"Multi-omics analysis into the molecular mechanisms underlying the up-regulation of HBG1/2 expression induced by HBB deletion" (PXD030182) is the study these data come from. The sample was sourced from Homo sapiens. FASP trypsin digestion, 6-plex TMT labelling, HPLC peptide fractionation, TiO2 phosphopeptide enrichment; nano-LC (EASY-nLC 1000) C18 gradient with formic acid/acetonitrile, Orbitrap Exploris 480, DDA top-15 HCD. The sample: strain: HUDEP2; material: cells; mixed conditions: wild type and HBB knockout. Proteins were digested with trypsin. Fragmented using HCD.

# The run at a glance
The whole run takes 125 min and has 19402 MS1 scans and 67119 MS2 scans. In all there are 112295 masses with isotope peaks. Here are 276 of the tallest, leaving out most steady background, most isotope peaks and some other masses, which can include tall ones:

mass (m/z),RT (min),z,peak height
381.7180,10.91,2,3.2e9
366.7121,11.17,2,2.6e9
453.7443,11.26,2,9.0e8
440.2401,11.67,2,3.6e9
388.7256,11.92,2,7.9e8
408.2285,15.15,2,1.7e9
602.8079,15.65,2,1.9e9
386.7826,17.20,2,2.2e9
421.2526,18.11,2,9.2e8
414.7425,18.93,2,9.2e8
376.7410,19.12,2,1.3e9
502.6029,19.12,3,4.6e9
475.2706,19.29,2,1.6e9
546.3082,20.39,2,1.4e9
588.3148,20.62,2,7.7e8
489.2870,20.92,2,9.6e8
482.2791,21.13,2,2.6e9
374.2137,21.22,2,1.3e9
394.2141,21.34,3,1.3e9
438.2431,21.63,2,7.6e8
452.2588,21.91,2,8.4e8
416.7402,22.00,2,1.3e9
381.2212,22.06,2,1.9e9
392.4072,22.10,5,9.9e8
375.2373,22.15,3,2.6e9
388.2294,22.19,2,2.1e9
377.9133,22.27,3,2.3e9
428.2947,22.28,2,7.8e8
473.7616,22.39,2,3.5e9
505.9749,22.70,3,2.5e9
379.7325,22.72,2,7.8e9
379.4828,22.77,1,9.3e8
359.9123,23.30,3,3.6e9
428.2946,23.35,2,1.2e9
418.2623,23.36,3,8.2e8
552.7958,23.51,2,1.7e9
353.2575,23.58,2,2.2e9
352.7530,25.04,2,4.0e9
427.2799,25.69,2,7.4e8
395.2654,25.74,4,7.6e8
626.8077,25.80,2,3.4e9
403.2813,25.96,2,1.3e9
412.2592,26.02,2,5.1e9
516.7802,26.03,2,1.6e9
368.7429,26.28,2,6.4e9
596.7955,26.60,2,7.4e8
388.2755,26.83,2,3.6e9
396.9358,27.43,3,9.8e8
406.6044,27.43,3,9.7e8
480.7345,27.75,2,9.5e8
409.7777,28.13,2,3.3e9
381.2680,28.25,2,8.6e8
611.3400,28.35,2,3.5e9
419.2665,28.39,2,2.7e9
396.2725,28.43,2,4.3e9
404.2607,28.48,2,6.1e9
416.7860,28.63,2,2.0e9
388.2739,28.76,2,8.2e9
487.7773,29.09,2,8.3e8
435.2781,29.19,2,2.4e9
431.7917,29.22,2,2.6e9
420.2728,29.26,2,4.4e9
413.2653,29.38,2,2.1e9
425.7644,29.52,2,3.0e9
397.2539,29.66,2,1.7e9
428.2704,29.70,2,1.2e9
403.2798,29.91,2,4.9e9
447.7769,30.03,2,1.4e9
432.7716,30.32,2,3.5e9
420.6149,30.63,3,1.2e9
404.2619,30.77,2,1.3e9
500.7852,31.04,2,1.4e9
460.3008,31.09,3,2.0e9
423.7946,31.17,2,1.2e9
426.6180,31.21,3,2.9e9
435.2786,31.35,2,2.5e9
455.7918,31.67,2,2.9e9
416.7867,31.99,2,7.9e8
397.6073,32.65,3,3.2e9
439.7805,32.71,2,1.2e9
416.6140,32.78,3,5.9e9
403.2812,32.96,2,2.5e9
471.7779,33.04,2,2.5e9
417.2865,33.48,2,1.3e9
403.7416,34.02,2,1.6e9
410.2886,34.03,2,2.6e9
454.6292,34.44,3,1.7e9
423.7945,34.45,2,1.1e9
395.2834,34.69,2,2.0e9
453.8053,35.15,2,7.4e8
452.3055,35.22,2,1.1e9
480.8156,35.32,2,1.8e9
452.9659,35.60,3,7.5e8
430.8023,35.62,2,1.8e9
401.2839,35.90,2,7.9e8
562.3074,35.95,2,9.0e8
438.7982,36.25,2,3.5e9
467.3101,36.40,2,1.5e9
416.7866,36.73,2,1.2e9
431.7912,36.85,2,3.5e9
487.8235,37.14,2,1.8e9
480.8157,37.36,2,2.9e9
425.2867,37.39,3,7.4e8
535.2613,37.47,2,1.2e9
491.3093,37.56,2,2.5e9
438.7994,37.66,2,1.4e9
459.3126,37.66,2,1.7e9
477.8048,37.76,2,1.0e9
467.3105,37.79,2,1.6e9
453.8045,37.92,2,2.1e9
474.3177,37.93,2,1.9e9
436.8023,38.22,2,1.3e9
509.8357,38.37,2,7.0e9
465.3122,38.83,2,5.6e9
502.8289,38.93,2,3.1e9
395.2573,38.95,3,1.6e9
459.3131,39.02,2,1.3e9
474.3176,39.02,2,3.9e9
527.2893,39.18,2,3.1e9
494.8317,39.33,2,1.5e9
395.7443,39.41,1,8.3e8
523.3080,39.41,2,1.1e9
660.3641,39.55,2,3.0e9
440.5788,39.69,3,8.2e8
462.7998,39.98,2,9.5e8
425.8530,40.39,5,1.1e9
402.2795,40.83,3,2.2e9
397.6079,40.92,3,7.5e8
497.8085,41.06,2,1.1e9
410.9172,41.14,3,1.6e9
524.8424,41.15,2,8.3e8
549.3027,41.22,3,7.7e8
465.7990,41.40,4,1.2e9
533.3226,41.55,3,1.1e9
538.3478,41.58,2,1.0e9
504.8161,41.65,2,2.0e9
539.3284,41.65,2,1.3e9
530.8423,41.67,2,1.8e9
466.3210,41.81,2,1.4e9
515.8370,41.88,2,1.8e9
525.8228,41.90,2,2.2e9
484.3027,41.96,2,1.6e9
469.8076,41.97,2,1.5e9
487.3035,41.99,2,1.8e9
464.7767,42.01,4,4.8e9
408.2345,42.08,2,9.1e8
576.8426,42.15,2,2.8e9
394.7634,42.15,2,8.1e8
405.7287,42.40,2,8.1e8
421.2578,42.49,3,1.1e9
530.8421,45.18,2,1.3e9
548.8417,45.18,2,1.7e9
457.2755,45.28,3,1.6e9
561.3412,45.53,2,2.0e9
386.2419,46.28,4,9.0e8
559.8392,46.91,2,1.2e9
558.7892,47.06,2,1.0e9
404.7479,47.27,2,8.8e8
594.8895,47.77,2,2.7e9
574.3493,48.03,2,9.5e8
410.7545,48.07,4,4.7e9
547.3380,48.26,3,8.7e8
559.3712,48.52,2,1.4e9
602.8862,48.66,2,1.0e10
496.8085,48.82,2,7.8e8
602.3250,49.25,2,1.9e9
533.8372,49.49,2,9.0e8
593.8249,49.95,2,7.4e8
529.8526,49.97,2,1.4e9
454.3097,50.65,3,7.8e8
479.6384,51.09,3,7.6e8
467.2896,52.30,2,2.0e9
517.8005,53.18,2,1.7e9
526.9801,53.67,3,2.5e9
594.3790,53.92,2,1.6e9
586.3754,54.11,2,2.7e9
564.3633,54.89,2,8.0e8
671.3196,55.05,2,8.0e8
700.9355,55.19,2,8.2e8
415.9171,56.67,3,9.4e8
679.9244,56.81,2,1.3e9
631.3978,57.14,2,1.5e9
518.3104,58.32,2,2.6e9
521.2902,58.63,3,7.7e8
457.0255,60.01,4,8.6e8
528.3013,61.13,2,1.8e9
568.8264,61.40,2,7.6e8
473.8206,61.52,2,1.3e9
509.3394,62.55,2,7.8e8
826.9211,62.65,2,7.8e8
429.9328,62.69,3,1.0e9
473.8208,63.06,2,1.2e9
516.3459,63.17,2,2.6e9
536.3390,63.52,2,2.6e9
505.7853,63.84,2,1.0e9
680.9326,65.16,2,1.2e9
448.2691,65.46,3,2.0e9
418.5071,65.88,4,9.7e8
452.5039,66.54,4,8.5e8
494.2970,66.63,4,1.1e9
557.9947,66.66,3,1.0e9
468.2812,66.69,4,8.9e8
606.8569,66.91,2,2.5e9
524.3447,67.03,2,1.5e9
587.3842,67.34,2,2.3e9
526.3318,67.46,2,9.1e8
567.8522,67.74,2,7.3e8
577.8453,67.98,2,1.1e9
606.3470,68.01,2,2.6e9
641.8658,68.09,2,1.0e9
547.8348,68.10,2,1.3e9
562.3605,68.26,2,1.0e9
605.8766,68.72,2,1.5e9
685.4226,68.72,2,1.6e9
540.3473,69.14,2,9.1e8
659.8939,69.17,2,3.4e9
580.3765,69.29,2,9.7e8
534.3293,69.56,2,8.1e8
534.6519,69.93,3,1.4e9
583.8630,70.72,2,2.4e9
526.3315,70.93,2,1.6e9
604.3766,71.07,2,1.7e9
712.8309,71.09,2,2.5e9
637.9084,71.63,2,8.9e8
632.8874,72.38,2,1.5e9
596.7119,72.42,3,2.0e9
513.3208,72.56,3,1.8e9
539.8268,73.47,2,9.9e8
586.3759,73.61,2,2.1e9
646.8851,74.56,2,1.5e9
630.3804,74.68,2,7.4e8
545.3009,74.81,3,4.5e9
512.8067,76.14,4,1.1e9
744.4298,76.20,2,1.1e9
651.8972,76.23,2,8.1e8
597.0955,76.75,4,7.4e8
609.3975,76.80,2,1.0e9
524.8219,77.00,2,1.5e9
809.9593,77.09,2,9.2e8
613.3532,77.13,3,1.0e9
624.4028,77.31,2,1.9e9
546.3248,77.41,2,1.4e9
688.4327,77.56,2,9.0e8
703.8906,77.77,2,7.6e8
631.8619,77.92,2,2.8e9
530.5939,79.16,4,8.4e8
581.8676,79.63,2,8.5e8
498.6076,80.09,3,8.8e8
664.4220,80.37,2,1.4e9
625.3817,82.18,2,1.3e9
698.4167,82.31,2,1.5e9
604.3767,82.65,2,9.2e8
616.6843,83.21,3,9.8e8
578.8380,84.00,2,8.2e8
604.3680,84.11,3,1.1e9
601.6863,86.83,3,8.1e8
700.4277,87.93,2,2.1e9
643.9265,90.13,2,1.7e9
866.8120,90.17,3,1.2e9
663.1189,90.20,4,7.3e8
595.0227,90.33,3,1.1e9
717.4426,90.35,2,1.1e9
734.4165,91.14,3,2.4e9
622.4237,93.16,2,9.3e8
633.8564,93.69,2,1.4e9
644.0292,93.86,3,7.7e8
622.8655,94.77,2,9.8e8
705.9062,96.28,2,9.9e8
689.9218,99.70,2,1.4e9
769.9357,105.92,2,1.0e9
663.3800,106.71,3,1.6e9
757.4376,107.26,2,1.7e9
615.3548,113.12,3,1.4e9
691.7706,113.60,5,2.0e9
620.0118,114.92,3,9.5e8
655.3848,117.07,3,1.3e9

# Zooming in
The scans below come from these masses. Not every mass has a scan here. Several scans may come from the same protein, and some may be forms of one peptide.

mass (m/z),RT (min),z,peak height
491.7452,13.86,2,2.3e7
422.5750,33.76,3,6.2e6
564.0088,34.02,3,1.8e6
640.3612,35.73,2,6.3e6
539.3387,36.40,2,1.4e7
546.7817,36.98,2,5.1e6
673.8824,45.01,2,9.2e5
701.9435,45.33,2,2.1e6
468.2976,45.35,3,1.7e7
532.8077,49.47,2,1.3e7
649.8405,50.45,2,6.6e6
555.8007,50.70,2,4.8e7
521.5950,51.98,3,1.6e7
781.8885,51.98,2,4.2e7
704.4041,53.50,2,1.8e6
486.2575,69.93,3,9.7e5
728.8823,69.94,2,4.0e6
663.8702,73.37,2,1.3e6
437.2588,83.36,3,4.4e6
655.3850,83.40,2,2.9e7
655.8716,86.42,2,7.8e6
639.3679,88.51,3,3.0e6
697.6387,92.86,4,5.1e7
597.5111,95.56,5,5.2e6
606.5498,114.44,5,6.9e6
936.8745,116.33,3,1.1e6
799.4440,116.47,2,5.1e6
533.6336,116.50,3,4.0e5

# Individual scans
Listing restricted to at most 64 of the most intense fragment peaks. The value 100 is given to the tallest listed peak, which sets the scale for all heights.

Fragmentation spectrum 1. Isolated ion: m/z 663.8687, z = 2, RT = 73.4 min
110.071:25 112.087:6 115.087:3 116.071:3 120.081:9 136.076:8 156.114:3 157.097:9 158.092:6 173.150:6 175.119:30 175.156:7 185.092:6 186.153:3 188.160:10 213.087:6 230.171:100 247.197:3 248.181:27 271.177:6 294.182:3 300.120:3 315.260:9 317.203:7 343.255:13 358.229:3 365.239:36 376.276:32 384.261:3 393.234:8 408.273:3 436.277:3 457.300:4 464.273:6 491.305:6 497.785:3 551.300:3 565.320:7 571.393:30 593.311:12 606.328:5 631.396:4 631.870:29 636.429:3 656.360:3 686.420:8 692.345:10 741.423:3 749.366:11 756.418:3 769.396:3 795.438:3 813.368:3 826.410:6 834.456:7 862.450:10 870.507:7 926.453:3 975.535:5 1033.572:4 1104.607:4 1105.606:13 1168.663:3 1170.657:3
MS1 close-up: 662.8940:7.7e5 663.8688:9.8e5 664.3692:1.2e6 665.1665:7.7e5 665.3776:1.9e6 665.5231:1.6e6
Identified fragments: 175.119 (y1); 571.393 (y5); 686.420 (y6); 393.234 (b1); 813.368 (b5); 926.453 (b6); 158.092 (y1-NH3); 271.177 (y2-NH3); 384.261 (y3-NH3); 870.507 (y8-CH4SO); 692.345 (b4-CH4SO); 749.366 (b5-CH4SO); 862.450 (b6-CH4SO); 975.535 (b7-CH4SO); 365.239 (a1); 631.870 (precursor-CH4SO^2); 112.087 (immonium R-NH3); 136.076 (immonium Y); 230.171 (tag ion)
Proposed sequence: [TMT6plex]-YM[Oxidation]TDGILLR
Assignment confidence: firm
Other contenders: none in contention
From: Pre-mRNA-splicing factor ATP-dependent RNA helicase PRP16 (DHX38, Q92620)

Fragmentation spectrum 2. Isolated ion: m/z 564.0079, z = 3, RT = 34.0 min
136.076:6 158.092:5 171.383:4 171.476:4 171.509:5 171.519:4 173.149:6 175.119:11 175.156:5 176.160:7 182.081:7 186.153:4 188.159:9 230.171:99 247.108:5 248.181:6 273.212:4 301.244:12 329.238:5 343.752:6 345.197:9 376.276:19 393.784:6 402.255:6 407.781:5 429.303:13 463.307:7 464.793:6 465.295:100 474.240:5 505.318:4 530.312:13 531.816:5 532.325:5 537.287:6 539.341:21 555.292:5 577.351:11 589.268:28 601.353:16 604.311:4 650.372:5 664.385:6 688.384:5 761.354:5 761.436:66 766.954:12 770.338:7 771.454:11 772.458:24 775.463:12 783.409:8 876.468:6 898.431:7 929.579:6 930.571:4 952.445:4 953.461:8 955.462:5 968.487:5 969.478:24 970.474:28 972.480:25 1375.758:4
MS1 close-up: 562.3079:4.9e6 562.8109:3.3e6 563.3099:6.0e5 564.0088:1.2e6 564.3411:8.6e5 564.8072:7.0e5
Identified fragments: 376.276 (y1); 463.307 (y2); 577.351 (y3); 664.385 (y4); 761.436 (y5); 876.468 (y6); 329.238 (b1); 343.752 (b2^2); 407.781 (b3^2); 929.579 (b4); 465.295 (b4^2); 301.244 (a1); 601.353 (int(K[TMT6plex]QD)); 230.171 (tag ion)
Proposed sequence: [TMT6plex]-VK[TMT6plex]QDPSNSK[TMT6plex]
Assignment confidence: firm
Other contenders: none in contention
From: Centromere protein I (CENPI, Q92674)

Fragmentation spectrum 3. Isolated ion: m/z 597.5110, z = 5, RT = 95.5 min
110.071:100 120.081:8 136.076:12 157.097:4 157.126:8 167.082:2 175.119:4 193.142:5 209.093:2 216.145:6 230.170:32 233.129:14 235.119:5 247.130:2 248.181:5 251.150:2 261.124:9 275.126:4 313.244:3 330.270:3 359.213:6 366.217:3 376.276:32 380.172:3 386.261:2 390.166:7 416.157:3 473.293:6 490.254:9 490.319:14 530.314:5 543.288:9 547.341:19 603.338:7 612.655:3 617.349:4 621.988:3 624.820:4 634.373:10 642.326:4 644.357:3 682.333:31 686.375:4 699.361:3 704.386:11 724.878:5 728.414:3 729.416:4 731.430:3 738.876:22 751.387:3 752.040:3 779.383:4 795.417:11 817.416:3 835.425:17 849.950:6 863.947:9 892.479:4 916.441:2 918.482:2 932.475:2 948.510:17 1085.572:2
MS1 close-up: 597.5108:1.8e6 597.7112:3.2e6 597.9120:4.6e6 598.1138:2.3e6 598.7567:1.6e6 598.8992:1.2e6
Identified fragments: 376.276 (y1); 490.319 (y2); 547.341 (y3); 634.373 (y4); 731.430 (y5); 366.217 (y5^2); 359.213 (b1); 490.254 (b2); 603.338 (b3); 704.386 (b4); 835.425 (b5); 948.510 (b6); 1085.572 (b7); 543.288 (b7^2); 624.820 (b8^2); 682.333 (b9^2); 738.876 (b10^2); 795.417 (b11^2); 863.947 (b12^2); 932.475 (b13^2); 621.988 (b13^3); 473.293 (y2-NH3); 530.314 (y3-NH3); 617.349 (y4-NH3); 686.375 (b4-H2O); 817.416 (b5-H2O); 233.129 (int(PY-CO)); 235.119 (int(HP)); 247.130 (int(HH-CO)); 251.150 (int(LH)); 261.124 (int(PY)); 275.126 (int(HH)); 390.166 (int(PYE)); 416.157 (int(HYD)); 110.071 (immonium H); 136.076 (immonium Y); 230.170 (tag ion)
Proposed sequence: [TMT6plex]-EMITMLHYDLLHHPYEPSGNK[TMT6plex]
Assignment confidence: firm
Other contenders: none in contention
From: Cell division cycle 5-like protein (CDC5L, Q99459)

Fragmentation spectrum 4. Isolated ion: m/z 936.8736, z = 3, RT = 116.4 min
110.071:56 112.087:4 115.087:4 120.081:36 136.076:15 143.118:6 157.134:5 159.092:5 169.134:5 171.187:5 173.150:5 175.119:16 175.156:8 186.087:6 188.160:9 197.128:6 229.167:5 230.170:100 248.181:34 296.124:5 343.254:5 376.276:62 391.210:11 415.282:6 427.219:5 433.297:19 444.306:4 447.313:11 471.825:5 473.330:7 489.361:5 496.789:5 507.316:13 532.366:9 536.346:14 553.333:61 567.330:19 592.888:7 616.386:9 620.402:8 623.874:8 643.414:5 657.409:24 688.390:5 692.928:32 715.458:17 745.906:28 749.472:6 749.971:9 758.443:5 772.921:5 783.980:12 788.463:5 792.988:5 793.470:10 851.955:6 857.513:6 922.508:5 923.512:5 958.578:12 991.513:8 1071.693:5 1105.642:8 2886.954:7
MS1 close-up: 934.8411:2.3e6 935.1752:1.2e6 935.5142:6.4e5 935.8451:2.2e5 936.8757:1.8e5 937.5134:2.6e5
Identified fragments: 376.276 (y1); 447.313 (y2); 793.470 (y6); 922.508 (y7); 415.282 (b3^2); 471.825 (b4^2); 1071.693 (b5); 536.346 (b5^2); 592.888 (b6^2); 657.409 (b7^2); 692.928 (b8^2); 749.472 (b9^2); 792.988 (b10^2); 783.980 (b10-H2O^2); 230.170 (tag ion); 749.971 (b9^2 iso1); 923.512 (y7 iso1)
Proposed sequence: [TMT6plex]-K[TMT6plex]ELLELEALSMAVESTGTAK[TMT6plex] as its M+1 isotope
Assignment confidence: firm
Other contenders: none in contention
From: Major vault protein (MVP, Q14764)

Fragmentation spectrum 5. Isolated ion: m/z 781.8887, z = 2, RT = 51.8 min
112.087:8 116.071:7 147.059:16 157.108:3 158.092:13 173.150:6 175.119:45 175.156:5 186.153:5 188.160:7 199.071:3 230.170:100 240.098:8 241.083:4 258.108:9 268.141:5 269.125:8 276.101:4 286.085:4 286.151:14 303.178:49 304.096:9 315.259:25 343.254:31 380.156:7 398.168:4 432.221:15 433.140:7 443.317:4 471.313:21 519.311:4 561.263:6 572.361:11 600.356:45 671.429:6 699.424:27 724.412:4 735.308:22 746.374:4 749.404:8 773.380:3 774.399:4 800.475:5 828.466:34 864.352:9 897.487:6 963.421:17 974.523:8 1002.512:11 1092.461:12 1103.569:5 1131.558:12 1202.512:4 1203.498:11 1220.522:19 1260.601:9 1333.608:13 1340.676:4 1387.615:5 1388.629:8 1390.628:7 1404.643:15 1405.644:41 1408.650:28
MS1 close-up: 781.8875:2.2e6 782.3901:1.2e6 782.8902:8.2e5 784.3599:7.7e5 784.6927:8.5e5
Identified fragments: 175.119 (y1); 303.178 (y2); 432.221 (y3); 561.263 (y4); 735.308 (y5); 864.352 (y6); 963.421 (y7); 1092.461 (y8); 1220.522 (y9); 343.254 (b1); 471.313 (b2); 600.356 (b3); 699.424 (b4); 828.466 (b5); 1002.512 (b6); 1131.558 (b7); 1260.601 (b8); 157.108 (y1-H2O); 158.092 (y1-NH3); 286.151 (y2-NH3); 1202.512 (y9-H2O); 1203.498 (y9-NH3); 315.259 (a1); 443.317 (a2); 572.361 (a3); 671.429 (a4); 800.475 (a5); 974.523 (a6); 773.380 (precursor-NH3^2); 240.098 (int(QE-H2O)); 258.108 (int(QE)); 276.101 (int(EC[+71.0371]-CO)); 286.085 (int(EC[+71.0371]-H2O)); 304.096 (int(EC[+71.0371])); 433.140 (int(EC[+71.0371]E)); 112.087 (immonium R-NH3); 230.170 (tag ion)
Proposed sequence: [+229.1629]-LQEVEC[+71.0371]EEQR
Assignment confidence: good
Other contenders: none in contention
From: Sorting nexin-1 (SNX1, Q13596)

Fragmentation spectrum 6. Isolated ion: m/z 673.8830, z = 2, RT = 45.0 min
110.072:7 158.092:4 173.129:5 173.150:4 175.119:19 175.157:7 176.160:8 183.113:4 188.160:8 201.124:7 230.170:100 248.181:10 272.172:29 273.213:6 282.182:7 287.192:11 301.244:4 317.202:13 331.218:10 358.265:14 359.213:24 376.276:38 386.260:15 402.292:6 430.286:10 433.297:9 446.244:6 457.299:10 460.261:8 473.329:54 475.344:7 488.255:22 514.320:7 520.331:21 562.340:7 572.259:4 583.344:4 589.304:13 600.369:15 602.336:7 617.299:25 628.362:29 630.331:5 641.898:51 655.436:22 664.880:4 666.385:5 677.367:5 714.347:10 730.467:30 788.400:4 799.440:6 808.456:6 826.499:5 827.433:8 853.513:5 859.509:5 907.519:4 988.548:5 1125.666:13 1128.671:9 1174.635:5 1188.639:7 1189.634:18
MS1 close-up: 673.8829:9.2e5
Identified fragments: 376.276 (y1); 433.297 (y2); 520.331 (y3); 730.467 (y5); 859.509 (y6); 988.548 (y7); 359.213 (b1); 488.255 (b2); 617.299 (b3); 714.347 (b4); 827.433 (b5); 358.265 (y1-H2O); 331.218 (a1); 460.261 (a2); 589.304 (a3); 799.440 (a5); 664.880 (precursor-H2O^2); 230.170 (tag ion)
Proposed sequence: [TMT6plex]-EEEPISGK[TMT6plex]
Assignment confidence: firm
Other contenders: none in contention
From: Ubiquitin-conjugating enzyme E2 Q2 (UBE2Q2, Q8WVN8)

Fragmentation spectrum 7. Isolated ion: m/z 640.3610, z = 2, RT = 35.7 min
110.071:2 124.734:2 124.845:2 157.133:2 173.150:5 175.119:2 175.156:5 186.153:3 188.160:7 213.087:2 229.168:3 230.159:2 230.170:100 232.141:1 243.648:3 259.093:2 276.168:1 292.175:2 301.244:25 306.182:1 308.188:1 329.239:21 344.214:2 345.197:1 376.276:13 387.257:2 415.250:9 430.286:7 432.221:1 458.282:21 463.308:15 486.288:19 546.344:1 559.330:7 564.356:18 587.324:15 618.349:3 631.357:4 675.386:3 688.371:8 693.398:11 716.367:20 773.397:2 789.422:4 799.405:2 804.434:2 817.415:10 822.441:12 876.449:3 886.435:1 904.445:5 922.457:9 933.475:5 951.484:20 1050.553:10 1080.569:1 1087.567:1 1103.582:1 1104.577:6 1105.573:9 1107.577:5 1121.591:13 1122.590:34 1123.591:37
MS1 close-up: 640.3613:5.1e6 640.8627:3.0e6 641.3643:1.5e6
Identified fragments: 376.276 (y1); 463.308 (y2); 564.356 (y3); 693.398 (y4); 822.441 (y5); 951.484 (y6); 329.239 (b1); 458.282 (b2); 587.324 (b3); 716.367 (b4); 817.415 (b5); 904.445 (b6); 546.344 (y3-H2O); 675.386 (y4-H2O); 804.434 (y5-H2O); 933.475 (y6-H2O); 799.405 (b5-H2O); 886.435 (b6-H2O); 301.244 (a1); 430.286 (a2); 559.330 (a3); 688.371 (a4); 789.422 (a5); 876.449 (a6); 631.357 (precursor-H2O^2); 259.093 (int(EE)); 230.170 (tag ion)
Proposed sequence: [TMT6plex]-VEEETSK[TMT6plex]
Assignment confidence: firm
Other contenders: none in contention
From: S1 RNA-binding domain-containing protein 1 (SRBD1, Q8N5C6)

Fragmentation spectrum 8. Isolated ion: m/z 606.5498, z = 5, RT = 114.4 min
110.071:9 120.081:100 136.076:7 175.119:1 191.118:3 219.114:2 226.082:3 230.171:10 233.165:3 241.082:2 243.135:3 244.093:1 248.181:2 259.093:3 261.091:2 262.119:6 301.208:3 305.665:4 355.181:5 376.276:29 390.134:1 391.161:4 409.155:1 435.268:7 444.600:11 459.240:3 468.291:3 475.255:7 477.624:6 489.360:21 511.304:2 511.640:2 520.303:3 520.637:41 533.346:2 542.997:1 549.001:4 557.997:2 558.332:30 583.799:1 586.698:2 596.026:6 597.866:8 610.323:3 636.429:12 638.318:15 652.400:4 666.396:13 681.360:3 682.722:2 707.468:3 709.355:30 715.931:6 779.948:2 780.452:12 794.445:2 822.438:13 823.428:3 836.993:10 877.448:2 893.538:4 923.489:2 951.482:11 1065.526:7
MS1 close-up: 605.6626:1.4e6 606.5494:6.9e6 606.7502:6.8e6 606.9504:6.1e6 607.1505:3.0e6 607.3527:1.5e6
Identified fragments: none
Proposed sequence: unknown

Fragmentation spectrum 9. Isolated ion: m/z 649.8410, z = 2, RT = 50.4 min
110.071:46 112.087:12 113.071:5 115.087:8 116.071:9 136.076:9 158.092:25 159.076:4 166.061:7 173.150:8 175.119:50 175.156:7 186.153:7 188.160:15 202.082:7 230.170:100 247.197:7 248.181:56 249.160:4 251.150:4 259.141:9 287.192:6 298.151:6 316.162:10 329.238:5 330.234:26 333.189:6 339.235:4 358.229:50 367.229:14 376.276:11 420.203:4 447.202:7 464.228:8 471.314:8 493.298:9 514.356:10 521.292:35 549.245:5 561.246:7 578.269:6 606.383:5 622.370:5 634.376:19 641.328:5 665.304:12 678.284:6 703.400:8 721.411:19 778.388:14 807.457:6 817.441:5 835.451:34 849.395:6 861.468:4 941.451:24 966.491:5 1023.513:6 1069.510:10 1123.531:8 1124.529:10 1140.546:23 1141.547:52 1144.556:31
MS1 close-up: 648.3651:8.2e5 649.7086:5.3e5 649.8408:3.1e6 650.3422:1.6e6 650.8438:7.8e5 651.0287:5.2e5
Identified fragments: 175.119 (y1); 333.189 (y3); 464.228 (y4); 578.269 (y5); 665.304 (y6); 778.388 (y7); 941.451 (y8); 358.229 (b1); 521.292 (b2); 634.376 (b3); 721.411 (b4); 835.451 (b5); 966.491 (b6); 1023.513 (b7); 158.092 (y1-NH3); 259.141 (y2-NH3); 316.162 (y3-NH3); 447.202 (y4-NH3); 561.246 (y5-NH3); 703.400 (b4-H2O); 817.441 (b5-H2O); 330.234 (a1); 493.298 (a2); 606.383 (a3); 807.457 (a5); 641.328 (precursor-NH3^2); 159.076 (int(GT)); 202.082 (int(SN)); 112.087 (immonium R-NH3); 136.076 (immonium Y); 230.170 (tag ion)
Proposed sequence: [TMT6plex]-QYLSNMGTR
Assignment confidence: firm
Other contenders: none in contention
From: Interferon regulatory factor 2 (IRF2, P14316)

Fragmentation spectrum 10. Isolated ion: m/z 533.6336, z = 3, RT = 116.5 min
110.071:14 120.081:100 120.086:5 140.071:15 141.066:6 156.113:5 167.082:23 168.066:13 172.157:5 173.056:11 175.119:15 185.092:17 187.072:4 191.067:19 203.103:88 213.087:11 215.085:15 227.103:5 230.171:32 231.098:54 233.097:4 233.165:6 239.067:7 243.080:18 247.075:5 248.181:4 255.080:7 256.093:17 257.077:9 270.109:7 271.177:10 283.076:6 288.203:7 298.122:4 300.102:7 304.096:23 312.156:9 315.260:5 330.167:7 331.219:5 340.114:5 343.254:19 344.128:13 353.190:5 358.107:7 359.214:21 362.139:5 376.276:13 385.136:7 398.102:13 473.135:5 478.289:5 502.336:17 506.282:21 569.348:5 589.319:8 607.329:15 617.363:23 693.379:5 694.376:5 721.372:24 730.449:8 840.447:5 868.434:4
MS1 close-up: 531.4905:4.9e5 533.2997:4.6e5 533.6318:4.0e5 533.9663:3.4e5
Identified fragments: 175.119 (y1); 288.203 (y2); 502.336 (y4); 617.363 (y5); 730.449 (y6); 359.214 (b1); 506.282 (b2); 607.329 (b3); 721.372 (b4); 868.434 (b5); 271.177 (y2-NH3); 589.319 (b3-H2O); 331.219 (a1); 478.289 (a2); 693.379 (a4); 840.447 (a5); 312.156 (int(LDT-H2O)); 330.167 (int(LDT)); 120.081 (immonium F); 230.171 (tag ion); 694.376 (a4 iso1)
Proposed sequence: [TMT6plex]-EFTNFLDTIIR as its M+1 isotope
Assignment confidence: firm
Other contenders: none in contention
From: Centromere protein I (CENPI, Q92674)

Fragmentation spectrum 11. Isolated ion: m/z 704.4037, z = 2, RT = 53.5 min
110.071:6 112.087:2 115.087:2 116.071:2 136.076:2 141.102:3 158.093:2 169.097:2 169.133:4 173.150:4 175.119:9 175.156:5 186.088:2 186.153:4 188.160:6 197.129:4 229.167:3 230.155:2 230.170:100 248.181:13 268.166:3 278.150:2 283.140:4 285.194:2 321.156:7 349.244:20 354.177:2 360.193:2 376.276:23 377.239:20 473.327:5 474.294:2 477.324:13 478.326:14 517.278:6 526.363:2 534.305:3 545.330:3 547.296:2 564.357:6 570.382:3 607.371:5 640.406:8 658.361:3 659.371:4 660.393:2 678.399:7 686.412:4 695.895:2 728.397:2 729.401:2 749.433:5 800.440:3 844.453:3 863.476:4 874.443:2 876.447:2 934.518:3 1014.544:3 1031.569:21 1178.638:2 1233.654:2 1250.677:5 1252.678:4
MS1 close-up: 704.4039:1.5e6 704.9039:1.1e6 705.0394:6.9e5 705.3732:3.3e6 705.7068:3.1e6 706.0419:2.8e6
Identified fragments: 376.276 (y1); 477.324 (y2); 564.357 (y3); 678.399 (y4); 749.433 (y5); 863.476 (y6); 934.518 (y7); 1031.569 (y8); 377.239 (b1); 474.294 (b2); 545.330 (b3); 659.371 (b4); 844.453 (b6); 660.393 (y4-H2O); 1014.544 (y8-NH3); 349.244 (a1); 695.895 (precursor-NH3^2); 283.140 (int(PAN)); 354.177 (int(PANA)); 230.170 (tag ion)
Proposed sequence: [TMT6plex]-FPANANSTK[TMT6plex]
Assignment confidence: firm
Other contenders: none in contention
From: S1 RNA-binding domain-containing protein 1 (SRBD1, Q8N5C6)
Probably mixed in: [TMT6plex]-EVAEAATGEDASSPPPK[TMT6plex] (3+, m/z 705.37): 473.327 (y2); 570.382 (y3); 658.361 (b4); 729.401 (b5); 800.440 (b6)

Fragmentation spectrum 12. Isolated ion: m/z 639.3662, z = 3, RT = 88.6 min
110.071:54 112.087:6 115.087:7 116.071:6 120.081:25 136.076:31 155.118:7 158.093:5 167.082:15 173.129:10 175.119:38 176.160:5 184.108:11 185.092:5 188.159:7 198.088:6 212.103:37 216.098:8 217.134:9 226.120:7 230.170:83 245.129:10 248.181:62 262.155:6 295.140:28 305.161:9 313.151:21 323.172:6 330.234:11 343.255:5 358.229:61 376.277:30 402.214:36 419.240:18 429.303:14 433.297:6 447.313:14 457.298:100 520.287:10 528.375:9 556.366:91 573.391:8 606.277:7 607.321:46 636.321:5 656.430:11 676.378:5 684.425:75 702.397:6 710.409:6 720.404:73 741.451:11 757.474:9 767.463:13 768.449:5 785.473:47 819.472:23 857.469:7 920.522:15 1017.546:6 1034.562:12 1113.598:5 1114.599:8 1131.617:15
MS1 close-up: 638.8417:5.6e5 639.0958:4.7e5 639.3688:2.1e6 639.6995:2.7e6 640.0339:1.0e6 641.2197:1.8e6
Identified fragments: 175.119 (y1); 419.240 (y3); 520.287 (y4); 607.321 (y5); 720.404 (y6); 819.472 (y7); 920.522 (y8); 1034.562 (y9); 1131.617 (y10); 358.229 (b1); 457.298 (b2); 556.366 (b3); 684.425 (b4); 785.473 (b5); 158.093 (y1-NH3); 305.161 (y2-NH3); 402.214 (y3-NH3); 702.397 (y6-H2O); 1017.546 (y9-NH3); 1113.598 (y10-H2O); 1114.599 (y10-NH3); 767.463 (b5-H2O); 768.449 (b5-NH3); 330.234 (a1); 429.303 (a2); 528.375 (a3); 656.430 (a4); 757.474 (a5); 184.108 (int(PN-CO)); 198.088 (int(NT-H2O)); 212.103 (int(PN)); 216.098 (int(NT)); 217.134 (int(PF-CO)); 245.129 (int(PF)); 295.140 (int(TPN-H2O)); 313.151 (int(TPN)); 112.087 (immonium R-NH3); 120.081 (immonium F); 230.170 (tag ion)
Proposed sequence: [TMT6plex]-QVVQTPNTVLSTPFR
Assignment confidence: firm
Other contenders: none in contention
From: Cell division cycle 5-like protein (CDC5L, Q99459)

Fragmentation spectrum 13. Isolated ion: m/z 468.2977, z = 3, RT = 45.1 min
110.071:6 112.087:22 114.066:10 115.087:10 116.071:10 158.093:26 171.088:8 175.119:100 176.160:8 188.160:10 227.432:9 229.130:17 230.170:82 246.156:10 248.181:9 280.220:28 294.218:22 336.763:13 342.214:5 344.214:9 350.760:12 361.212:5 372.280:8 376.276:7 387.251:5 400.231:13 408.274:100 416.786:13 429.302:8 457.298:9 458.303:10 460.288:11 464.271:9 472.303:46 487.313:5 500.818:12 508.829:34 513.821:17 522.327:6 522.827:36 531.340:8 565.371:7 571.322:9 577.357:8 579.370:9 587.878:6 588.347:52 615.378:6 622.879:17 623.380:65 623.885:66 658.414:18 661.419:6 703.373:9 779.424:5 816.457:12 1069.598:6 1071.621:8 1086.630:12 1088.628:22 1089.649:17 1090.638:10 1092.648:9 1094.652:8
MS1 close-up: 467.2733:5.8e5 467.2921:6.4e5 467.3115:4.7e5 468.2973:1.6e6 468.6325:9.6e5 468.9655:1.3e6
Identified fragments: 175.119 (y1); 246.156 (y2); 460.288 (y4); 588.347 (y5); 703.373 (y6); 816.457 (y7); 294.218 (b1^2); 350.760 (b2^2); 408.274 (b3^2); 472.303 (b4^2); 522.827 (b5^2); 579.370 (b6^2); 158.093 (y1-NH3); 229.130 (y2-NH3); 342.214 (y3-NH3); 571.322 (y5-NH3); 513.821 (b5-H2O^2); 112.087 (immonium R-NH3); 230.170 (tag ion)
Proposed sequence: [TMT6plex]-K[TMT6plex]LDQTIAR
Assignment confidence: firm
Other contenders: none in contention
From: SWI/SNF-related matrix-associated actin-dependent regulator of chromatin subfamily D member 2 (SMARCD2, Q92925)

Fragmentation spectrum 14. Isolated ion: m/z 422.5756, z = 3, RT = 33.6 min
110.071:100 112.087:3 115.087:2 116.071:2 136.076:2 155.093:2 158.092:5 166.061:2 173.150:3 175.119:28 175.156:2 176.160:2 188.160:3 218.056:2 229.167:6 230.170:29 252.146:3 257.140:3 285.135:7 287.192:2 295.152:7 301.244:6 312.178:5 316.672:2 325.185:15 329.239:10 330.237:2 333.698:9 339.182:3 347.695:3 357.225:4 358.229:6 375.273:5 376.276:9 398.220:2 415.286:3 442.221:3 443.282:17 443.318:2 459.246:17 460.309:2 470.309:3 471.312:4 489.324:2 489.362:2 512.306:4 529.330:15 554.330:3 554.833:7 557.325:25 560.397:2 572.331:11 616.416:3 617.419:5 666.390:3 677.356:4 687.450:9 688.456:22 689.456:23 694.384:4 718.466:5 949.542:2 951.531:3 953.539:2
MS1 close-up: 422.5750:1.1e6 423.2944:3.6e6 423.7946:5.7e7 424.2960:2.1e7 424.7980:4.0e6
Identified fragments: 175.119 (y1); 312.178 (y2); 459.246 (y3); 572.331 (y4); 329.239 (b1); 443.282 (b2); 557.325 (b3); 694.384 (b4); 347.695 (b4^2); 158.092 (y1-NH3); 295.152 (y2-NH3); 442.221 (y3-NH3); 677.356 (b4-NH3); 339.182 (b4-NH3^2); 301.244 (a1); 415.286 (a2); 529.330 (a3); 666.390 (a4); 257.140 (int(FH-CO)); 285.135 (int(FH)); 398.220 (int(HLF)); 110.071 (immonium H); 112.087 (immonium R-NH3); 230.170 (tag ion)
Proposed sequence: [TMT6plex]-VNNHLFHR
Assignment confidence: firm
Other contenders: none in contention
From: Phosphatidylinositol 5-phosphate 4-kinase type-2 gamma (PIP4K2C, Q8TBX8)

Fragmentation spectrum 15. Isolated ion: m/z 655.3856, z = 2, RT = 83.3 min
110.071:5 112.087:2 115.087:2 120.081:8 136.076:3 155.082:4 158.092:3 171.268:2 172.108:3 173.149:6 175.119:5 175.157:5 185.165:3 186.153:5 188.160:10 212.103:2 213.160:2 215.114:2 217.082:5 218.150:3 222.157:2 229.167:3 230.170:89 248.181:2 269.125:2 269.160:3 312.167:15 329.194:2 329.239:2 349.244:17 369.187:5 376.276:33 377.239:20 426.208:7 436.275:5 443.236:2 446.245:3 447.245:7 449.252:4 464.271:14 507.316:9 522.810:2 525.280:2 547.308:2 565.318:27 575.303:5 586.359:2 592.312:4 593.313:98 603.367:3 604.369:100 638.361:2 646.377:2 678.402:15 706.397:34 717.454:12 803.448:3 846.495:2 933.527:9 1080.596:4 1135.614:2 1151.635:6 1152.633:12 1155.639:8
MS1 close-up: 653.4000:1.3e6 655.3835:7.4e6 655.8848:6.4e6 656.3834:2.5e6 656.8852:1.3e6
Identified fragments: 376.276 (y1); 507.316 (y2); 604.369 (y3); 717.454 (y4); 846.495 (y5); 933.527 (y6); 377.239 (b1); 464.271 (b2); 593.313 (b3); 706.397 (b4); 803.448 (b5); 586.359 (y3-H2O); 575.303 (b3-H2O); 349.244 (a1); 436.275 (a2); 565.318 (a3); 678.402 (a4); 646.377 (precursor-H2O^2); 217.082 (int(SE)); 120.081 (immonium F); 230.170 (tag ion)
Proposed sequence: [TMT6plex]-FSEIPMK[TMT6plex]
Assignment confidence: firm
Other contenders: none in contention
From: SWI/SNF-related matrix-associated actin-dependent regulator of chromatin subfamily D member 2 (SMARCD2, Q92925)

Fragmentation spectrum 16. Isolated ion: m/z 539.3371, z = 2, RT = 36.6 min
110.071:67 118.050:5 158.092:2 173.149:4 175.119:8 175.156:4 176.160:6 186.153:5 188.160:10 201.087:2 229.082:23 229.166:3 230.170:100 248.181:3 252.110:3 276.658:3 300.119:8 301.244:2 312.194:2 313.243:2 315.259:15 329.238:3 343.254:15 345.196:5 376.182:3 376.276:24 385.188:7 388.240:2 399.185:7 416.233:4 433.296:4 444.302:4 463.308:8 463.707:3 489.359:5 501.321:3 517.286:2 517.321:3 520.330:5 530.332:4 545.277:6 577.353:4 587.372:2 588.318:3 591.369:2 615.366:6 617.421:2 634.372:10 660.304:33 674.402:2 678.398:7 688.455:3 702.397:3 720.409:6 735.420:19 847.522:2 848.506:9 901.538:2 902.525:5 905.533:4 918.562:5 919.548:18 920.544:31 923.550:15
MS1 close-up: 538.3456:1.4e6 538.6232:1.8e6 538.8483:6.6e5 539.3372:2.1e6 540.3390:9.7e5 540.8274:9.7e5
Identified fragments: 376.276 (y1); 463.308 (y2); 520.330 (y3); 591.369 (y4); 678.398 (y5); 735.420 (y6); 343.254 (b1); 615.366 (b5); 702.397 (b6); 315.259 (a1); 587.372 (a5); 674.402 (a6); 530.332 (precursor-H2O^2); 230.170 (tag ion)
Proposed sequence: [TMT6plex]-LGSAGSK[TMT6plex]
Assignment confidence: good
Other contenders: none in contention
From: Isoform 2 of Lipid droplet assembly factor 1 (LDAF1, Q96B96-2)

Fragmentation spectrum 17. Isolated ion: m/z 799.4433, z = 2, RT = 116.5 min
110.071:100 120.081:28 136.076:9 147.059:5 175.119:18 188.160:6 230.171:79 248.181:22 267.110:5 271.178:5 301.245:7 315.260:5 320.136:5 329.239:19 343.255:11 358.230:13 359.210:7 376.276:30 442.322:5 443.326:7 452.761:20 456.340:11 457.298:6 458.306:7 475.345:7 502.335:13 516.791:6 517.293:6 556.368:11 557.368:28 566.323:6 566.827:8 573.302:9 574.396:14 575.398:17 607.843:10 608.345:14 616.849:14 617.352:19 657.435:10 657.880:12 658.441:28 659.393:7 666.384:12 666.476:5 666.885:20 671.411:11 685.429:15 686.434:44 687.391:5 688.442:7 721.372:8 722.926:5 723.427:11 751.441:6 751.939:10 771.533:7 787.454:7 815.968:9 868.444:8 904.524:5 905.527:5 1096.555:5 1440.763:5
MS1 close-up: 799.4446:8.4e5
Identified fragments: 175.119 (y1); 502.335 (y4); 617.352 (y5); 359.210 (b1); 721.372 (b4); 868.444 (b5); 1096.555 (b7); 271.178 (y2-NH3); 120.081 (immonium F); 230.171 (tag ion)
Proposed sequence: [TMT6plex]-EFTNFLDTIIR
Assignment confidence: good
Other contenders: none in contention
From: Centromere protein I (CENPI, Q92674)

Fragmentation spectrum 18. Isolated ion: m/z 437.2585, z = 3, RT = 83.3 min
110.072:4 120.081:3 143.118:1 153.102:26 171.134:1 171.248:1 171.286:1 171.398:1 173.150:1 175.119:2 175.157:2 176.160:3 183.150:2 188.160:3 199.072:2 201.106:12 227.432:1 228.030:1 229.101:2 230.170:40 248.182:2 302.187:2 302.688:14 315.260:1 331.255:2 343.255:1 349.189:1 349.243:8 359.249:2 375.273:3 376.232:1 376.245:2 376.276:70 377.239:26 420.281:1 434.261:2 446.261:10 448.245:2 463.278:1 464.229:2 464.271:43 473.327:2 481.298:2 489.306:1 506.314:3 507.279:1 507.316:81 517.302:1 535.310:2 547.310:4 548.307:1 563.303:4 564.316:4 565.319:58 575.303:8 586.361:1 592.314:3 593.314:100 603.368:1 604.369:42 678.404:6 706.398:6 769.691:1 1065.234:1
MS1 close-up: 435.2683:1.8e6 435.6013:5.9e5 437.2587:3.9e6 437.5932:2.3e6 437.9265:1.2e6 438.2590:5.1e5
Same neutral mass as scan 15, at another charge and at about the same time. Recurring here: that scan's b1, b2, b3, b4, y1, y2 and y3.
Identified fragments: 376.276 (y1); 507.316 (y2); 604.369 (y3); 302.688 (y3^2); 377.239 (b1); 464.271 (b2); 593.314 (b3); 706.398 (b4); 359.249 (y1-NH3); 489.306 (y2-H2O); 586.361 (y3-H2O); 446.261 (b2-H2O); 575.303 (b3-H2O); 349.243 (a1); 565.319 (a3); 678.404 (a4); 201.106 (int(PM-CO)); 229.101 (int(PM)); 120.081 (immonium F); 230.170 (tag ion)
Proposed sequence: [TMT6plex]-FSEIPMK[TMT6plex]
Assignment confidence: firm
Other contenders: none in contention
From: SWI/SNF-related matrix-associated actin-dependent regulator of chromatin subfamily D member 2 (SMARCD2, Q92925)

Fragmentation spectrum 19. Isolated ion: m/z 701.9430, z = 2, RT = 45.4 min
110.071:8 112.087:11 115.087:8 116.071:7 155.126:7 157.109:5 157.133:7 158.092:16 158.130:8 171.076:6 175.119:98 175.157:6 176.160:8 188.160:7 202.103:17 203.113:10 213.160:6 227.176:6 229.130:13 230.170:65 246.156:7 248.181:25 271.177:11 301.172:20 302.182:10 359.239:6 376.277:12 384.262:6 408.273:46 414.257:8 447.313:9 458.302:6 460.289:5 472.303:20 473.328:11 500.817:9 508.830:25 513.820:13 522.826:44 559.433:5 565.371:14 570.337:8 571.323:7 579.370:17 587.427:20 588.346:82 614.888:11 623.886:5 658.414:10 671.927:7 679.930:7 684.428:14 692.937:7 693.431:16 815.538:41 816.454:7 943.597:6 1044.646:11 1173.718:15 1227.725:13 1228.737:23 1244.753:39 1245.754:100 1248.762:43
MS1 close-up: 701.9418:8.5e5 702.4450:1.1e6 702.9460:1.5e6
Same neutral mass as scan 13, in a different charge state and at about the same time. Recurring here: that scan's b4^2, b5^2, b6^2, y1, y2, y4, y5 and y7.
Identified fragments: 175.119 (y1); 246.156 (y2); 359.239 (y3); 460.289 (y4); 588.346 (y5); 816.454 (y7); 587.427 (b1); 815.538 (b3); 943.597 (b4); 472.303 (b4^2); 1044.646 (b5); 522.826 (b5^2); 579.370 (b6^2); 614.888 (b7^2); 157.109 (y1-H2O); 158.092 (y1-NH3); 229.130 (y2-NH3); 570.337 (y5-H2O); 571.323 (y5-NH3); 513.820 (b5-H2O^2); 559.433 (a1); 692.937 (precursor-H2O^2); 693.431 (precursor-NH3^2); 112.087 (immonium R-NH3); 230.170 (tag ion)
Proposed sequence: [TMT6plex]-K[TMT6plex]LDQTIAR
Assignment confidence: firm
Other contenders: none in contention
From: SWI/SNF-related matrix-associated actin-dependent regulator of chromatin subfamily D member 2 (SMARCD2, Q92925)

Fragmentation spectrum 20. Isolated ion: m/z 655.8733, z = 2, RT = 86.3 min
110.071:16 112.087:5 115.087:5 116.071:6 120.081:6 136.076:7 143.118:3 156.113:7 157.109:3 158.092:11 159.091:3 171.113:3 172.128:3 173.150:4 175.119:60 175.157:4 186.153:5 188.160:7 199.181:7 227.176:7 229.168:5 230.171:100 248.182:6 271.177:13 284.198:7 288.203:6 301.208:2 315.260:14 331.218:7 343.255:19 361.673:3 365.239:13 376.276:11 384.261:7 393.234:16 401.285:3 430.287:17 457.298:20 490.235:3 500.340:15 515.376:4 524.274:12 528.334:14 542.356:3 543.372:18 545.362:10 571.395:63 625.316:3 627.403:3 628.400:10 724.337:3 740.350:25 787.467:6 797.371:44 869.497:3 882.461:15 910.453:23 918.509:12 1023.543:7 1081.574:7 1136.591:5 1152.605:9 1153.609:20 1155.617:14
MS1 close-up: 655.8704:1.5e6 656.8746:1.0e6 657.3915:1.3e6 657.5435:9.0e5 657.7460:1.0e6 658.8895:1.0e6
Relative to scan 1, the neutral mass is about 15.99 Da lighter. The peaks in common include that scan's b1, y1 and y5. Shifted by that mass: that scan's b5 to 797.371, b6 to 910.453.
Identified fragments: 175.119 (y1); 288.203 (y2); 401.285 (y3); 571.395 (y5); 787.467 (y7); 918.509 (y8); 393.234 (b1); 524.274 (b2); 625.316 (b3); 740.350 (b4); 797.371 (b5); 910.453 (b6); 1023.543 (b7); 157.109 (y1-H2O); 158.092 (y1-NH3); 271.177 (y2-NH3); 384.261 (y3-NH3); 365.239 (a1); 882.461 (a6); 143.118 (int(GI-CO)); 171.113 (int(GI)); 199.181 (int(IL-CO)); 227.176 (int(IL)); 284.198 (int(GIL)); 112.087 (immonium R-NH3); 136.076 (immonium Y); 230.171 (tag ion)
Proposed sequence: [TMT6plex]-YMTDGILLR
Assignment confidence: firm
Other contenders: none in contention
From: Pre-mRNA-splicing factor ATP-dependent RNA helicase PRP16 (DHX38, Q92620)

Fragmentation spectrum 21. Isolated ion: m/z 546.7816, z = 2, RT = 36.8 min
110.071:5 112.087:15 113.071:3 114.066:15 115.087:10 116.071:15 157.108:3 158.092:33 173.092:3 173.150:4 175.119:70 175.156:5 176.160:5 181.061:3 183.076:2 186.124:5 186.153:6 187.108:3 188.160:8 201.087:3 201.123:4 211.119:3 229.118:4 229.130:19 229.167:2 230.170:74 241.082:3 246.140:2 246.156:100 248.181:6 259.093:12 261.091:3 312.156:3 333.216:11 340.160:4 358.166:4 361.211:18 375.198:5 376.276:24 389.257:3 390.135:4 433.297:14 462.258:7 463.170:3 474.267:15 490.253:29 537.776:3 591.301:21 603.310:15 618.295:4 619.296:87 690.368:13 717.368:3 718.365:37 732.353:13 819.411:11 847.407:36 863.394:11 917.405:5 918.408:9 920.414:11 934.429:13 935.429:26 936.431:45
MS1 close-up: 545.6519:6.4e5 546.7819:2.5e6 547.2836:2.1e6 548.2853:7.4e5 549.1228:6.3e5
Identified fragments: 175.119 (y1); 246.156 (y2); 375.198 (y3); 474.267 (y4); 603.310 (y5); 732.353 (y6); 361.211 (b1); 490.253 (b2); 619.296 (b3); 718.365 (b4); 847.407 (b5); 157.108 (y1-H2O); 158.092 (y1-NH3); 229.130 (y2-NH3); 333.216 (a1); 462.258 (a2); 591.301 (a3); 690.368 (a4); 819.411 (a5); 537.776 (precursor-H2O^2); 173.092 (int(EA-CO)); 183.076 (int(EA-H2O)); 201.087 (int(EA)); 201.123 (int(EV-CO)); 229.118 (int(EV)); 241.082 (int(EE-H2O)); 259.093 (int(EE)); 112.087 (immonium R-NH3); 230.170 (tag ion)
Proposed sequence: [TMT6plex]-MEEVEAR
Assignment confidence: firm
Other contenders: none in contention
From: Inner centromere protein (INCENP, Q9NQS7)

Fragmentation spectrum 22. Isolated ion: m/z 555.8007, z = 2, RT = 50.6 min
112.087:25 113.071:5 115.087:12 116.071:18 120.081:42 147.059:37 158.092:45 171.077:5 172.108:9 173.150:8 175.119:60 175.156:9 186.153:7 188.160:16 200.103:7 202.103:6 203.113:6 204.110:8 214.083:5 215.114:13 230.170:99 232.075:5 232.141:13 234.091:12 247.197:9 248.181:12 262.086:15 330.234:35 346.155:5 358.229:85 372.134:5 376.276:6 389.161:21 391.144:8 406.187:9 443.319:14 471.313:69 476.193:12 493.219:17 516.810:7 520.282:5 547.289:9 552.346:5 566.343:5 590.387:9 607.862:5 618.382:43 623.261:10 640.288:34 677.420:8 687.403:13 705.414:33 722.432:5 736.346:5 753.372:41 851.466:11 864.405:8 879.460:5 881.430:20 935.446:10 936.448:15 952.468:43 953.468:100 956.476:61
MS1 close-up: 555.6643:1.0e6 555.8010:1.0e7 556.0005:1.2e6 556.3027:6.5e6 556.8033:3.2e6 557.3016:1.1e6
Identified fragments: 175.119 (y1); 232.141 (y2); 406.187 (y3); 493.219 (y4); 640.288 (y5); 753.372 (y6); 358.229 (b1); 471.313 (b2); 618.382 (b3); 705.414 (b4); 879.460 (b5); 158.092 (y1-NH3); 215.114 (y2-NH3); 389.161 (y3-NH3); 476.193 (y4-NH3); 623.261 (y5-NH3); 736.346 (y6-NH3); 687.403 (b4-H2O); 330.234 (a1); 443.319 (a2); 590.387 (a3); 677.420 (a4); 851.466 (a5); 547.289 (precursor-NH3^2); 232.075 (int(C[+71.0371]G)); 234.091 (int(SC[+71.0371]-CO)); 262.086 (int(SC[+71.0371])); 112.087 (immonium R-NH3); 120.081 (immonium F); 230.170 (tag ion)
Proposed sequence: [+229.1629]-QIFSC[+71.0371]GR
Assignment confidence: good
Other contenders: none in contention
From: SWI/SNF-related matrix-associated actin-dependent regulator of chromatin subfamily D member 2 (SMARCD2, Q92925)

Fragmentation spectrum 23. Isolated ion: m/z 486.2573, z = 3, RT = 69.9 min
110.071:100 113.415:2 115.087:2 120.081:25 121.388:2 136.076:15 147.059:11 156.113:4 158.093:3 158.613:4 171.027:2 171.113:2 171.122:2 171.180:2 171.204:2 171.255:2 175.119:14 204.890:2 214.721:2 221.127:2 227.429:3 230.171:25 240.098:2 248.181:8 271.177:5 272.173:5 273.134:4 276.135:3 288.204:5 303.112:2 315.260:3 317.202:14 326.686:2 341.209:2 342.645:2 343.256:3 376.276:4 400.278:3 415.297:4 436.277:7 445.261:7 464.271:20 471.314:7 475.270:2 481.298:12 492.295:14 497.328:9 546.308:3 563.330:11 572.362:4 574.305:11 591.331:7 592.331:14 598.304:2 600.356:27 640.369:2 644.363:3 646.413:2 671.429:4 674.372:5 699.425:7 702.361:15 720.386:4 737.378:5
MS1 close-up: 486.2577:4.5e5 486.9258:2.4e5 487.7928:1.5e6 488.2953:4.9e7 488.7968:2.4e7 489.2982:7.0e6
Identified fragments: 175.119 (y1); 288.204 (y2); 492.295 (y4); 563.330 (y5); 737.378 (y6); 317.202 (b1); 464.271 (b2); 592.331 (b3); 720.386 (b4); 158.093 (y1-NH3); 271.177 (y2-NH3); 475.270 (y4-NH3); 546.308 (y5-NH3); 436.277 (a2); 276.135 (int(AGF)); 303.112 (int(C[+71.0371]AG)); 120.081 (immonium F); 230.171 (tag ion)
Proposed sequence: [+229.1629]-SFQQC[+71.0371]AGFIR
Assignment confidence: good
Other contenders: none in contention
From: S1 RNA-binding domain-containing protein 1 (SRBD1, Q8N5C6)

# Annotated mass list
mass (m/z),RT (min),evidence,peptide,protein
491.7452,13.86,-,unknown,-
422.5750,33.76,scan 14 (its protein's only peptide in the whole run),[TMT6plex]-VNNHLFHR,PIP4K2C (rests on one peptide)
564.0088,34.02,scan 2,[TMT6plex]-VK[TMT6plex]QDPSNSK[TMT6plex],CENPI
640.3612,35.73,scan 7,[TMT6plex]-VEEETSK[TMT6plex],SRBD1
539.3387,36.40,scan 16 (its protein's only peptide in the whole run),[TMT6plex]-LGSAGSK[TMT6plex],LDAF1 (rests on one peptide)
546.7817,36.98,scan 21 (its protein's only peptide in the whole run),[TMT6plex]-MEEVEAR,INCENP (rests on one peptide)
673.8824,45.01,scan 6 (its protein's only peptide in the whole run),[TMT6plex]-EEEPISGK[TMT6plex],UBE2Q2 (rests on one peptide)
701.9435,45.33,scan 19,[TMT6plex]-K[TMT6plex]LDQTIAR,SMARCD2
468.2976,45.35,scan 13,[TMT6plex]-K[TMT6plex]LDQTIAR,SMARCD2
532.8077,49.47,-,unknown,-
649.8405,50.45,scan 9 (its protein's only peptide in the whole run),[TMT6plex]-QYLSNMGTR,IRF2 (rests on one peptide)
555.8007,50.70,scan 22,[+229.1629]-QIFSC[+71.0371]GR,SMARCD2
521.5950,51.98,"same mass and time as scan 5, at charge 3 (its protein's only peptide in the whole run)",[+229.1629]-LQEVEC[+71.0371]EEQR,SNX1 (rests on one peptide)
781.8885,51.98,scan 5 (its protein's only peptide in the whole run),[+229.1629]-LQEVEC[+71.0371]EEQR,SNX1 (rests on one peptide)
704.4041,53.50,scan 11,[TMT6plex]-FPANANSTK[TMT6plex],SRBD1
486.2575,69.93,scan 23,[+229.1629]-SFQQC[+71.0371]AGFIR,SRBD1
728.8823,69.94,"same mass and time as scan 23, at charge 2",[+229.1629]-SFQQC[+71.0371]AGFIR,SRBD1
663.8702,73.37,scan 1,[TMT6plex]-YM[Oxidation]TDGILLR,DHX38
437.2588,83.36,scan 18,[TMT6plex]-FSEIPMK[TMT6plex],SMARCD2
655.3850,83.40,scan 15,[TMT6plex]-FSEIPMK[TMT6plex],SMARCD2
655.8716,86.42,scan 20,[TMT6plex]-YMTDGILLR,DHX38
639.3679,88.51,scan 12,[TMT6plex]-QVVQTPNTVLSTPFR,CDC5L
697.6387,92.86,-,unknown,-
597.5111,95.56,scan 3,[TMT6plex]-EMITMLHYDLLHHPYEPSGNK[TMT6plex],CDC5L
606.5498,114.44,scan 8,unknown,-
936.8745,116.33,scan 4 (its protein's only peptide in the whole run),[TMT6plex]-K[TMT6plex]ELLELEALSMAVESTGTAK[TMT6plex] as its M+1 isotope,MVP (rests on one peptide)
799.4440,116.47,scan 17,[TMT6plex]-EFTNFLDTIIR,CENPI
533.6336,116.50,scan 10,[TMT6plex]-EFTNFLDTIIR as its M+1 isotope,CENPI

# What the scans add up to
- Scans 2, 10 and 17: 2 peptides of Centromere protein I (CENPI, Q92674). These scans cover residues 32-40 and 413-423 of its 756 residues.
- Scans 3 and 12: 2 peptides of Cell division cycle 5-like protein (CDC5L, Q99459). These scans cover residues 400-414 and 578-598 of its 802 residues.
- Scans 7, 11 and 23: 3 peptides of S1 RNA-binding domain-containing protein 1 (SRBD1, Q8N5C6). These scans cover residues 135-141, 197-205 and 758-767 of its 995 residues.
- Scans 13, 15, 18, 19 and 22: 3 peptides of SWI/SNF-related matrix-associated actin-dependent regulator of chromatin subfamily D member 2 (SMARCD2, Q92925). These scans cover residues 168-175, 361-367 and 370-376 of its 531 residues.